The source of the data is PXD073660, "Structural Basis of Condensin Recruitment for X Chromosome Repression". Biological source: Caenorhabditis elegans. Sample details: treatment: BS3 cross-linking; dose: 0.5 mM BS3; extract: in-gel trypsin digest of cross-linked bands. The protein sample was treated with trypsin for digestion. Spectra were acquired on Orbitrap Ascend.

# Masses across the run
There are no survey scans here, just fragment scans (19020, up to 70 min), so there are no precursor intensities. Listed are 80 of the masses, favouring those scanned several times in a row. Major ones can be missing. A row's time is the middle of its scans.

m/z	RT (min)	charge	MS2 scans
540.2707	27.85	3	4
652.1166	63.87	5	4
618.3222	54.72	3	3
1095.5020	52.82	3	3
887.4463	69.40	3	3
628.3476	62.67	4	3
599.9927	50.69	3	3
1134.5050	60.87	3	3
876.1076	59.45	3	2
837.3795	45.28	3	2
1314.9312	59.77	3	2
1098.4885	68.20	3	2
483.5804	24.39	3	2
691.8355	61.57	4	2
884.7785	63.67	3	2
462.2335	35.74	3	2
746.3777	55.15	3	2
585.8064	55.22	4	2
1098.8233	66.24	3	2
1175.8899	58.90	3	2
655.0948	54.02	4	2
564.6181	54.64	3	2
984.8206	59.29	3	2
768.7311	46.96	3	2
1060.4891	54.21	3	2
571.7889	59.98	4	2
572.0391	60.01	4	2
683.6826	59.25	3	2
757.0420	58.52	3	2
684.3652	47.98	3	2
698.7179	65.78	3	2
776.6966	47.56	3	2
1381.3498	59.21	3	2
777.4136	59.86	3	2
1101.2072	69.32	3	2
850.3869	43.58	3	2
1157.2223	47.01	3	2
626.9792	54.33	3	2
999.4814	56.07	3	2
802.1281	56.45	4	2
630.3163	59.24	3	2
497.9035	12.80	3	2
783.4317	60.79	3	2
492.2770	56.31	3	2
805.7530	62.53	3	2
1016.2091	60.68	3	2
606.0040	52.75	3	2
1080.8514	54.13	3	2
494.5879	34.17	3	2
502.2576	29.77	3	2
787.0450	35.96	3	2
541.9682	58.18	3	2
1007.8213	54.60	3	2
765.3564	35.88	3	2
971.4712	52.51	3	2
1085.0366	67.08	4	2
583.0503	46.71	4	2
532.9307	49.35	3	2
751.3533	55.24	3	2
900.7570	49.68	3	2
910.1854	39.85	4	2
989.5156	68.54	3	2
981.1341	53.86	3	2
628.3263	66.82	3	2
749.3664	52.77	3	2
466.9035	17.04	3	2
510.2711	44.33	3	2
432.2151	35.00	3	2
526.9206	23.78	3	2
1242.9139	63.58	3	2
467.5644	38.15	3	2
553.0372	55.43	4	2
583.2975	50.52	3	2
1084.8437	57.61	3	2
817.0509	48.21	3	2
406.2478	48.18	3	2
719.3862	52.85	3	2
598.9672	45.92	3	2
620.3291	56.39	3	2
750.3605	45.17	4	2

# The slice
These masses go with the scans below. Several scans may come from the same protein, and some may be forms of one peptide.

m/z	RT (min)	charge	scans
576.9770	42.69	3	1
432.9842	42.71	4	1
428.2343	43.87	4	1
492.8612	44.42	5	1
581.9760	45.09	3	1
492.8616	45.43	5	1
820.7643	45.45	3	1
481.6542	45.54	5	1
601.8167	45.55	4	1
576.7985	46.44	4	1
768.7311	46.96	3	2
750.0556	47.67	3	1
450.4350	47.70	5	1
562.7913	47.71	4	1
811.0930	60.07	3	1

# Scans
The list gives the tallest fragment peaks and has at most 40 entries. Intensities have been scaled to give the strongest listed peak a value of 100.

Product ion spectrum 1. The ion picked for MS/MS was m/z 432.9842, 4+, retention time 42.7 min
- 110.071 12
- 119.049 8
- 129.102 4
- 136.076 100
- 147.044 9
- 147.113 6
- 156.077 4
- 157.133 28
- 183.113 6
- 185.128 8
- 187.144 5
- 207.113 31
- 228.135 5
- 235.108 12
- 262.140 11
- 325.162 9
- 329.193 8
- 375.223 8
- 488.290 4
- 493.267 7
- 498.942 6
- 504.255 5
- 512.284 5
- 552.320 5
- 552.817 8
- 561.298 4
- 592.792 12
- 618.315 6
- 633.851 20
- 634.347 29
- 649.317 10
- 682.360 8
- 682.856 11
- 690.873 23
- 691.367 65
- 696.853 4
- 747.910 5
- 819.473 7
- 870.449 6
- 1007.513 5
Peak identities:
136.076	imm(Y)
691.367	y11^2+
207.113	a2
634.347	y10^2+ isotope
157.133	internal-AL-CO
633.851	y10^2+
110.071	imm(H)
235.108	b2
682.856	y11-NH3^2+
262.140	y2
375.223	y3
185.128	internal-AL
682.360	y11-H2O^2+
819.473	y7
498.942	y12^3+
147.113	y1
512.284	y4
504.255	b8^2+
552.320	y9^2+
747.910	y12^2+
488.290	y8^2+
129.102	y1-H2O
Plausible peptides:
#1 YALN[Deamidated]YQRPPLHIDK 60%
#2 YALNYQRPPLHIDK isolated at M+1 20%
#3 YALNYQ[Deamidated]RPPLHIDK 15%

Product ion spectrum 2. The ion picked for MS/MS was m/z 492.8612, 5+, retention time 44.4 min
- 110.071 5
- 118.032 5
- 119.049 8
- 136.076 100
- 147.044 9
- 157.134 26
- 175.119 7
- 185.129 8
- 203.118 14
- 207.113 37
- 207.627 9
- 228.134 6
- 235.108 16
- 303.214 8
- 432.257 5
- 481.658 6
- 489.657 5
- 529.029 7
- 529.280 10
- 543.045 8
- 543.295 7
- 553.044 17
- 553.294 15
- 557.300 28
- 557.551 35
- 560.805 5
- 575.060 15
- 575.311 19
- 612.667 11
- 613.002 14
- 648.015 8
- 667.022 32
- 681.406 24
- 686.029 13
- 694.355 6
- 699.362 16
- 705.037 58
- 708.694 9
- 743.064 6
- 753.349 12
Peak identities:
136.076	imm(Y)
705.037	y16^3+
207.113	a2
667.022	y15^3+
157.134	internal-AL-CO
235.108	b2
613.002	y14^3+ isotope
612.667	y14^3+
207.627	y3-H2O^2+
185.129	internal-AL
303.214	y2
175.119	y1
228.134	internal-LN
694.355	y5
432.257	y3
110.071	imm(H)
Plausible peptides:
#1 YALNYQRPPLH[Carbamidomethyl]IDKFDEKR 30%
#2 YALNYQRPPLHIDK[Carbamidomethyl]FDEKR 30%
#3 YALNYQRPPLHID[Carbamidomethyl]KFDEKR 10%
#4 another sequence or form 30%

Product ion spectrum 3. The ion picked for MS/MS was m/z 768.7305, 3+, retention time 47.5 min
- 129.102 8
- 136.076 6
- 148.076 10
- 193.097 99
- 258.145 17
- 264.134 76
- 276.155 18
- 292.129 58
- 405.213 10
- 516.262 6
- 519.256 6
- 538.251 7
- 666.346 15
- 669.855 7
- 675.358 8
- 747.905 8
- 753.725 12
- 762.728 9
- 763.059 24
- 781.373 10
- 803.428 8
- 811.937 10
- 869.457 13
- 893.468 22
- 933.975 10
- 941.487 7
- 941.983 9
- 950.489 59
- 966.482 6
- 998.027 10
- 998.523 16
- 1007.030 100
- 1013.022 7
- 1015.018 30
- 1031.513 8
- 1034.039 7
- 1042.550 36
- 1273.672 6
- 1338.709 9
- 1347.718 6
Peak identities:
1007.030	y16^2+
193.097	a1
264.134	a2
950.489	y15^2+
292.129	b2
1042.550	y17^2+
1015.018	b16^2+
763.059	p-NH3^3+
893.468	y14^2+
276.155	y2
258.145	y2-H2O
998.523	y16-NH3^2+
666.346	y5
405.213	b3
811.937	y13^2+
998.027	y16-H2O^2+
781.373	y6
941.983	y15-NH3^2+
1338.709	y11
762.728	p-H2O^3+
747.905	y12^2+
803.428	y13-NH3^2+
1031.513	y8
129.102	y1-H2O
669.855	y11^2+
538.251	y4
941.487	y15-H2O^2+
1034.039	y17-NH3^2+
516.262	y8^2+
136.076	imm(Y)
1273.672	b10
519.256	b4
966.482	b7
Plausible peptides:
#1 [Carbamidomethyl]-YALNYQRPPLHIDKFDEK 85%
#2 another sequence or form 15%

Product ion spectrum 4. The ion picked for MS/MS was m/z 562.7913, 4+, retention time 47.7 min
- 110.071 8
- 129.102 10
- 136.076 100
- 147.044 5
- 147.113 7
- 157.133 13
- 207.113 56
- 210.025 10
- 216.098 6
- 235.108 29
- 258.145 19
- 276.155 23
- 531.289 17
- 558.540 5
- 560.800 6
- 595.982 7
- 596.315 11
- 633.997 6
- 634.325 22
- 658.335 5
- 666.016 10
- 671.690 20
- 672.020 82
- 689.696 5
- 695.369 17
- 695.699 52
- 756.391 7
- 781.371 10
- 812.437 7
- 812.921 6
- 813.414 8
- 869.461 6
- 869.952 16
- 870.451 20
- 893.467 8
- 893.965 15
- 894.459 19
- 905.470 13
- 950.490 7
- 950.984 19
Peak identities:
136.076	imm(Y)
672.020	y16^3+
207.113	a2
695.699	y17^3+
235.108	b2
276.155	y2
634.325	y15^3+
894.459	y7
950.984	y15^2+
258.145	y2-H2O
893.965	y14^2+
596.315	y14^3+
781.371	y6
129.102	y1-H2O
110.071	imm(H)
147.113	y1
812.437	y13^2+
558.540	p-NH3^4+
658.335	b16^3+
Plausible peptides:
#1 YALNYQ[Deamidated]RPPLHIDKFDEK 65%
#2 YALN[Deamidated]YQRPPLHIDKFDEK 25%

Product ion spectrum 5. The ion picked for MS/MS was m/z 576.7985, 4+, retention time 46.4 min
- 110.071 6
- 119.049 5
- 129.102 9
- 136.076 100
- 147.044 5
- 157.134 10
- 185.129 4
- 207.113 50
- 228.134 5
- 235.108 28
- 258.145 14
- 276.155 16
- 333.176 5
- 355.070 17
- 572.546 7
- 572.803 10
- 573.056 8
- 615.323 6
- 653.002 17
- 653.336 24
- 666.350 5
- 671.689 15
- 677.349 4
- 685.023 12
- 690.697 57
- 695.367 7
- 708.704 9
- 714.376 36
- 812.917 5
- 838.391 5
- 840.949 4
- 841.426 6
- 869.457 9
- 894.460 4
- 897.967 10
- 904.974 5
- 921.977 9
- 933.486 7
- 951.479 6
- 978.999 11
Peak identities:
136.076	imm(Y)
690.697	y16^3+
207.113	a2
714.376	y17^3+
235.108	b2
653.336	y15^3+ isotope
653.002	y15^3+
276.155	y2
258.145	y2-H2O
978.999	y15^2+
157.134	internal-AL-CO
129.102	y1-H2O
921.977	y14^2+
572.546	p-NH3^4+
110.071	imm(H)
951.479	y7
666.350	y5
228.134	internal-LN
838.391	y6
185.129	internal-AL
Plausible peptides:
#1 YALNYQRPPLHID[Carbamidomethyl]KFDEK 25%
#2 YALNYQRPPLHIDK[Carbamidomethyl]FDEK 10%
#3 another sequence or form 65%

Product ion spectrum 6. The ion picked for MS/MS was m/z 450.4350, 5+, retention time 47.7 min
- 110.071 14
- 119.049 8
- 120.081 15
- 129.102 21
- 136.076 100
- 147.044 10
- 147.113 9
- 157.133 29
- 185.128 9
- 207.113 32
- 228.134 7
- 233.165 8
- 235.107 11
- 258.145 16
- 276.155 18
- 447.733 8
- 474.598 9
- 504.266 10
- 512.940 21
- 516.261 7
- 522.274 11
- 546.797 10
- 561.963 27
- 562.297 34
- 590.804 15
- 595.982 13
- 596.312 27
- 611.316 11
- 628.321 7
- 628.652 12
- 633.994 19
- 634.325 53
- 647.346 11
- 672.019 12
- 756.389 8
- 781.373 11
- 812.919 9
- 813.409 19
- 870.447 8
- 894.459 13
Peak identities:
136.076	imm(Y)
634.325	y15^3+
207.113	a2
157.133	internal-AL-CO
596.312	y14^3+ isotope
129.102	y1-H2O
276.155	y2
258.145	y2-H2O
120.081	imm(F)
110.071	imm(H)
595.982	y14^3+
894.459	y7
672.019	y16^3+
235.107	b2
781.373	y6
185.128	internal-AL
147.113	y1
447.733	y7^2+
516.261	y8^2+
Plausible peptides:
#1 YALN[Deamidated]YQRPPLHIDKFDEK 40%
#2 YALNYQRPPLHIDKFDEK isolated at M+1 25%
#3 YALNYQ[Deamidated]RPPLHIDKFDEK 20%
#4 another sequence or form 15%

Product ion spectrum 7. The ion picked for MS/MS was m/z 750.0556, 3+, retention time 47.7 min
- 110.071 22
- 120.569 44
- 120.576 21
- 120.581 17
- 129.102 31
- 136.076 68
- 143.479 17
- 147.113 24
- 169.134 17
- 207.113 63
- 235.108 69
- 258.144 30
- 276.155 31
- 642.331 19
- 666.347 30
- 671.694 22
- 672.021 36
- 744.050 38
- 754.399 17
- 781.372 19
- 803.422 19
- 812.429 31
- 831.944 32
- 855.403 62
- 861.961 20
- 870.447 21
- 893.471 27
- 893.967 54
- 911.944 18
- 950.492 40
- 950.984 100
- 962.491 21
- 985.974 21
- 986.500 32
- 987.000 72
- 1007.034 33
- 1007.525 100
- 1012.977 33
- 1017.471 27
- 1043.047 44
Compared with scan 3, this peptide measures about 56.02 Da lighter. The peaks in common include that scan's y2, y5 and y6. Moved by the same mass, divided by the ion's charge: scan 3's b16^2+ to 987.000.
Peak identities:
1007.525	y16^2+
950.984	y15^2+
987.000	b16^2+
235.108	b2
136.076	imm(Y)
207.113	a2
893.967	y14^2+
1043.047	y17^2+
744.050	p-H2O^3+
672.021	y16^3+
276.155	y2
129.102	y1-H2O
812.429	y13^2+
258.144	y2-H2O
666.347	y5
147.113	y1
110.071	imm(H)
803.422	y13-H2O^2+
781.372	y6
Plausible peptides:
#1 YALNYQ[Deamidated]RPPLHIDKFDEK 70%
#2 YALN[Deamidated]YQRPPLHIDKFDEK 15%
#3 another sequence or form 15%

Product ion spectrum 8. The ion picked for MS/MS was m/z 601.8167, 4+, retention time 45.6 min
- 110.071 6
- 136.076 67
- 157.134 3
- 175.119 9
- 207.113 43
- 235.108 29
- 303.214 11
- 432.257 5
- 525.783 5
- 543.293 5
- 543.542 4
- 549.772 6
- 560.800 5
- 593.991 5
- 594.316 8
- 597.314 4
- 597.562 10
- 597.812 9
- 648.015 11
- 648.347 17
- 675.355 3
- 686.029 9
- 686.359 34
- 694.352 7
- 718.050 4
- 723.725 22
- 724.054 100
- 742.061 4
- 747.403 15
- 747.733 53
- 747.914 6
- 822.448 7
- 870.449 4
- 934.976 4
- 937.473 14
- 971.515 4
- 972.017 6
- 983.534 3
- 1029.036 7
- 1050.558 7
Peak identities:
724.054	y17^3+
136.076	imm(Y)
747.733	y18^3+
207.113	a2
686.359	y16^3+
235.108	b2
648.347	y15^3+ isotope
937.473	y7
303.214	y2
648.015	y15^3+
597.562	p-NH3^4+
175.119	y1
597.812	p-NH3^4+ isotope
594.316	y9^2+
694.352	y5
822.448	y6
1029.036	y16^2+
1050.558	y8
747.914	y12^2+
972.017	y15^2+ isotope
110.071	imm(H)
543.293	y17^4+
525.783	y8^2+
432.257	y3
597.314	p-H2O^4+
543.542	y17^4+ isotope
971.515	y15^2+
Plausible peptides:
#1 YALN[Deamidated]YQRPPLHIDKFDEKR 55%
#2 YALNYQ[Deamidated]RPPLHIDKFDEKR 40%

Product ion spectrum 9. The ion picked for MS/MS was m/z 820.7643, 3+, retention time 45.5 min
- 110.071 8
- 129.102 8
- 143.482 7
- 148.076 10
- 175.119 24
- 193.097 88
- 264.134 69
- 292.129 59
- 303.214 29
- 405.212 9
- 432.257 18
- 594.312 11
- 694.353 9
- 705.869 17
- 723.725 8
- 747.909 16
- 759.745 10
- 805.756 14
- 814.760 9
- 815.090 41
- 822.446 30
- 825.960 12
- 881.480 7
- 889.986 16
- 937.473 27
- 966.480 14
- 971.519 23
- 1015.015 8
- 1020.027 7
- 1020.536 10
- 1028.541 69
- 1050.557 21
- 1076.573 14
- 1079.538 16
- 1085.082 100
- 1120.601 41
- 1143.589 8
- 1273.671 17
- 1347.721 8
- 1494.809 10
Against scan 3, the neutral mass is about 156.10 Da heavier. The peaks in common include that scan's b2, b3, b7, b10 and b16^2+. Moved by the same mass, divided by the ion's charge: scan 3's y2 to 432.257 (y3 here), y4 to 694.353 (y5 here), y5 to 822.446 (y6 here), y6 to 937.473 (y7 here), y8^2+ to 594.312 (y9^2+ here).
Peak identities:
1085.082	y17^2+
193.097	a1
1028.541	y16^2+
264.134	a2
292.129	b2
815.090	p-NH3^3+
1120.601	y18^2+
822.446	y6
303.214	y2
937.473	y7
175.119	y1
971.519	y15^2+
1050.557	y8
432.257	y3
705.869	b11^2+
1273.671	b10
1079.538	b17^2+
747.909	y12^2+
889.986	y14^2+
1076.573	y17-NH3^2+
966.480	b7
825.960	y13^2+
594.312	y9^2+
1020.536	y16-NH3^2+ isotope
1494.809	y12
405.212	b3
694.353	y5
814.760	p-H2O^3+
723.725	y17^3+
1015.015	b16^2+
110.071	imm(H)
1143.589	b18^2+
881.480	y14-NH3^2+
1020.027	y16-NH3^2+
Plausible peptides:
#1 [Carbamidomethyl]-YALNYQRPPLHIDKFDEKR 85%
#2 another sequence or form 15%

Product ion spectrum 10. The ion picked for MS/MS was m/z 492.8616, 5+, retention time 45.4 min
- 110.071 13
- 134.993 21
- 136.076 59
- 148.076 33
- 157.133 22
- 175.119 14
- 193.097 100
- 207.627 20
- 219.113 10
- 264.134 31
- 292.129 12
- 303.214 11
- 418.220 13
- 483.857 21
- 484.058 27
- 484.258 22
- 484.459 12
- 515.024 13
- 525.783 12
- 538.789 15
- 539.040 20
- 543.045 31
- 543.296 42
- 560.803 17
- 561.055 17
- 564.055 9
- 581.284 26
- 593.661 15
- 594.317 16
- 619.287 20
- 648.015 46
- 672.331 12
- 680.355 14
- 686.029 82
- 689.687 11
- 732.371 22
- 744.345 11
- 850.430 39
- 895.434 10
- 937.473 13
Peak identities: no ion series assigned
Plausible peptides: unidentified

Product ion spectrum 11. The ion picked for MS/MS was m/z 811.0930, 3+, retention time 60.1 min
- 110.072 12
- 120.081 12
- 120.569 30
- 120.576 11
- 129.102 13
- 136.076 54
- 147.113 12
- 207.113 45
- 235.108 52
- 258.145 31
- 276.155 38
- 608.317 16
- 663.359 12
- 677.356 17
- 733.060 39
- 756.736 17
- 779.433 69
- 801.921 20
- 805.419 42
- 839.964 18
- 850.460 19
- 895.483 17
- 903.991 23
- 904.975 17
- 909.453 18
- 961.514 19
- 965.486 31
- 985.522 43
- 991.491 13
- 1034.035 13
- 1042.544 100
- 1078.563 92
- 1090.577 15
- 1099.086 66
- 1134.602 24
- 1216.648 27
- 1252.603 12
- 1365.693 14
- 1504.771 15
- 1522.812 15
Peak identities:
1042.544	y16^2+
1078.563	y8
1099.086	y17^2+
136.076	imm(Y)
235.108	b2
207.113	a2
985.522	y15^2+
805.419	p-NH3^3+
733.060	y17^3+
965.486	y7
1216.648	b10
1134.602	y18^2+
903.991	y14^2+
850.460	y6
909.453	b7
839.964	y13^2+
895.483	y14-NH3^2+
756.736	y18^3+
677.356	b11^2+
608.317	y9^2+
1504.771	y12-H2O
1090.577	y17-NH3^2+
1522.812	y12
1034.035	y16-NH3^2+
120.081	imm(F)
110.072	imm(H)
Plausible peptides:
#1 YALNYQRPPLHIDKFDEK[Formyl]R 60%
#2 YALNYQRPPLHIDK[Formyl]FDEKR 30%

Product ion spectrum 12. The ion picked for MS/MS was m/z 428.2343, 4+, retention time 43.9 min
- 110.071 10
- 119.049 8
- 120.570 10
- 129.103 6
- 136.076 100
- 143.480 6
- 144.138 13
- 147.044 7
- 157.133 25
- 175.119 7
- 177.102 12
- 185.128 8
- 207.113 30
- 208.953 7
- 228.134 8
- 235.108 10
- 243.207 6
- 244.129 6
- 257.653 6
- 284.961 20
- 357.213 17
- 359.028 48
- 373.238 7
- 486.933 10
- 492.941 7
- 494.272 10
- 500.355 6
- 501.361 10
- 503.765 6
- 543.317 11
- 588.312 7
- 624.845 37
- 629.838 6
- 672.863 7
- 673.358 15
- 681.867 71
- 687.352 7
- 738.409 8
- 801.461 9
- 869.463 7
Peak identities:
136.076	imm(Y)
681.867	y11^2+
624.845	y10^2+
207.113	a2
157.133	internal-AL-CO
357.213	y3
673.358	y11-NH3^2+
543.317	y9^2+
494.272	y4
235.108	b2
110.071	imm(H)
801.461	y7
738.409	y12^2+
185.128	internal-AL
228.134	internal-LN
672.863	y11-H2O^2+
244.129	y2
129.103	y1-H2O
Plausible peptides:
#1 YALNYQRPPLHID[Dehydrated]K 85%
#2 another sequence or form 15%

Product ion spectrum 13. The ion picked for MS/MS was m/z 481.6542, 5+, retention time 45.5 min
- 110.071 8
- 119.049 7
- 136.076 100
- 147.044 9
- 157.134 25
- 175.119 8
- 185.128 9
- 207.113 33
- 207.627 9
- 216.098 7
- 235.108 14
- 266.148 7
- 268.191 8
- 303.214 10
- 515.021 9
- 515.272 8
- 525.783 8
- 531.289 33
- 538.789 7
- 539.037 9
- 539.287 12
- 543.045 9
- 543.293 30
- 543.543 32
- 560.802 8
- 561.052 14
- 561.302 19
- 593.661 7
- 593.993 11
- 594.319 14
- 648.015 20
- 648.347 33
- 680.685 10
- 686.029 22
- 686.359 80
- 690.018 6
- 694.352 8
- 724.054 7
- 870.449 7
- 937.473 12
Relative to scan 9, the neutral mass is about 56.04 Da lighter. The peaks in common include scan 9's y1, y2, y5 and y7.
Peak identities:
136.076	imm(Y)
686.359	y16^3+
648.347	y15^3+ isotope
207.113	a2
157.134	internal-AL-CO
648.015	y15^3+
235.108	b2
937.473	y7
593.993	y14^3+ isotope
303.214	y2
207.627	y3-H2O^2+
185.128	internal-AL
110.071	imm(H)
175.119	y1
525.783	y8^2+
694.352	y5
724.054	y17^3+
593.661	y14^3+
Plausible peptides:
#1 YALN[Deamidated]YQRPPLHIDKFDEKR 60%
#2 YALNYQ[Deamidated]RPPLHIDKFDEKR 30%

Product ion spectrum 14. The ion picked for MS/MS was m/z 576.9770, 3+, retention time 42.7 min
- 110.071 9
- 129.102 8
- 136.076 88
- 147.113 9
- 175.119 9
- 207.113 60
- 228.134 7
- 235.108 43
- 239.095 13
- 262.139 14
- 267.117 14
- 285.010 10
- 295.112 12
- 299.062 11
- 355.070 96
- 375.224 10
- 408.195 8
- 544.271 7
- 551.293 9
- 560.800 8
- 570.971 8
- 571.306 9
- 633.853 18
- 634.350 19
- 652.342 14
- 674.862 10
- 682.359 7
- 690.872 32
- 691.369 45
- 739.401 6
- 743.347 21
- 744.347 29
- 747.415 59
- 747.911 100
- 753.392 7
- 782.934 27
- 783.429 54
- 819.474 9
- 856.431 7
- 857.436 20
Peak identities:
747.911	y12^2+ isotope
136.076	imm(Y)
207.113	a2
747.415	y12^2+
783.429	y13^2+ isotope
691.369	y11^2+ isotope
235.108	b2
690.872	y11^2+
782.934	y13^2+
634.350	y10^2+ isotope
633.853	y10^2+
262.139	y2
375.224	y3
571.306	p-NH3^3+ isotope
110.071	imm(H)
819.474	y7
147.113	y1
129.102	y1-H2O
570.971	p-NH3^3+
228.134	internal-LN
682.359	y11-NH3^2+
Plausible peptides:
#1 YALNYQRPPLHIDK isolated at M+1 70%
#2 YALN[Deamidated]YQRPPLHIDK 15%
#3 another sequence or form 15%

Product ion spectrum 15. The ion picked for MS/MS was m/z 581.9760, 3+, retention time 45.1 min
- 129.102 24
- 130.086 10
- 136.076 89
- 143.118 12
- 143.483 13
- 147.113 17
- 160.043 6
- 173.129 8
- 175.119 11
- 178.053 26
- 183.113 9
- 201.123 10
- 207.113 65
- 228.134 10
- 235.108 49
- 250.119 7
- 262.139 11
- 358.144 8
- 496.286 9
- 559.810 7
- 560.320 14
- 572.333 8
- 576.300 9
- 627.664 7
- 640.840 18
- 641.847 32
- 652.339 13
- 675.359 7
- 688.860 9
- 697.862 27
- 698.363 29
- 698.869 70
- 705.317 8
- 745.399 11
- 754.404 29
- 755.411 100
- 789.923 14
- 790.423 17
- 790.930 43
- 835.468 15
Peak identities:
755.411	y12^2+
136.076	imm(Y)
698.869	y11^2+
207.113	a2
235.108	b2
790.930	y13^2+
641.847	y10^2+
129.102	y1-H2O
147.113	y1
835.468	y7
560.320	y9^2+
262.139	y2
130.086	y1-NH3
228.134	internal-LN
496.286	y8^2+
576.300	p-NH3^3+
Plausible peptides:
#1 YALNYQRPPLH[Oxidation]IDK 35%
#2 YALNYQRP[Oxidation]PLHIDK 20%
#3 YALNYQRPP[Oxidation]LHIDK 20%
#4 another sequence or form 25%

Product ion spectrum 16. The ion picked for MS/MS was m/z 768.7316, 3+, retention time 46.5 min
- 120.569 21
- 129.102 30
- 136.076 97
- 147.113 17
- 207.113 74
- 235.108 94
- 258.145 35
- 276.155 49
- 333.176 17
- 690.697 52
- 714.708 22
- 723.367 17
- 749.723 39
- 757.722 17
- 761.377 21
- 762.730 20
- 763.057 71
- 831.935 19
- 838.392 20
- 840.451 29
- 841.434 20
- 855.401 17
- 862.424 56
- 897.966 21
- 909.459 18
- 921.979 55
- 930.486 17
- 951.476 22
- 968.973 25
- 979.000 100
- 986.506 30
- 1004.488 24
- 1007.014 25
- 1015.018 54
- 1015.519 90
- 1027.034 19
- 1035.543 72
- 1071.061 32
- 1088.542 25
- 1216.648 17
Against scan 9, the neutral mass is about 156.10 Da lighter. Shared peaks include that scan's b16^2+. Moved by the same mass: scan 9's y2 to 147.113 (y1 here), y3 to 276.155 (y2 here).
Peak identities:
979.000	y15^2+
136.076	imm(Y)
235.108	b2
1015.519	b16^2+ isotope
207.113	a2
1035.543	y16^2+
763.057	p-NH3^3+
921.979	y14^2+
1015.018	b16^2+
690.697	y16^3+
276.155	y2
258.145	y2-H2O
1071.061	y17^2+
129.102	y1-H2O
840.451	y13^2+
1088.542	y8
951.476	y7
762.730	p-H2O^3+
838.392	y6
831.935	y13-NH3^2+
1027.034	y16-NH3^2+
909.459	b7
723.367	y5
147.113	y1
1216.648	b10
Plausible peptides:
#1 YALNYQRPPLHIDK[Carbamidomethyl]FDEK 50%
#2 YALNYQRPPLHIDKFD[Carbamidomethyl]EK 20%
#3 another sequence or form 30%

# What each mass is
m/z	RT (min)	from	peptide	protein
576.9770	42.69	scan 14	YALNYQRPPLHIDK isolated at M+1 (modification uncertain)	mix-1
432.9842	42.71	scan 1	YALN[Deamidated]YQRPPLHIDK (modification uncertain)	mix-1
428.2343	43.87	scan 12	YALNYQRPPLHID[Dehydrated]K	mix-1
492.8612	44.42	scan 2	YALNYQRPPLH[Carbamidomethyl]IDKFDEKR (only a guess)	mix-1, if the peptide is right
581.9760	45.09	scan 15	YALNYQRPPLH[Oxidation]IDK (only a guess)	mix-1, if the peptide is right
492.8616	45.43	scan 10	unlabelled	-
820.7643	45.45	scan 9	[Carbamidomethyl]-YALNYQRPPLHIDKFDEKR	mix-1
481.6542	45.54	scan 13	YALN[Deamidated]YQRPPLHIDKFDEKR (site uncertain)	mix-1
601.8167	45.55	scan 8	YALN[Deamidated]YQRPPLHIDKFDEKR (site uncertain)	mix-1
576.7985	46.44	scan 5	YALNYQRPPLHID[Carbamidomethyl]KFDEK (only a guess)	mix-1, if the peptide is right
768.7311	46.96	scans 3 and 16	[Carbamidomethyl]-YALNYQRPPLHIDKFDEK	mix-1
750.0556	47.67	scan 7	YALNYQ[Deamidated]RPPLHIDKFDEK (site uncertain)	mix-1
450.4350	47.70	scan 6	YALN[Deamidated]YQRPPLHIDKFDEK (modification uncertain)	mix-1
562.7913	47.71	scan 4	YALNYQ[Deamidated]RPPLHIDKFDEK (site uncertain)	mix-1
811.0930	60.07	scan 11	YALNYQRPPLHIDKFDEK[Formyl]R (site uncertain)	mix-1

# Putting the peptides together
- Scans 1, 3, 4, 6, 7, 8, 9, 11, 12, 13 and 14: 3 peptides of Mitotic chromosome and X-chromosome-associated protein mix-1 (mix-1, Q09591). These scans cover residues 507-525 of its 1244 residues. Scans 2, 5, 15 and 16 may belong here too.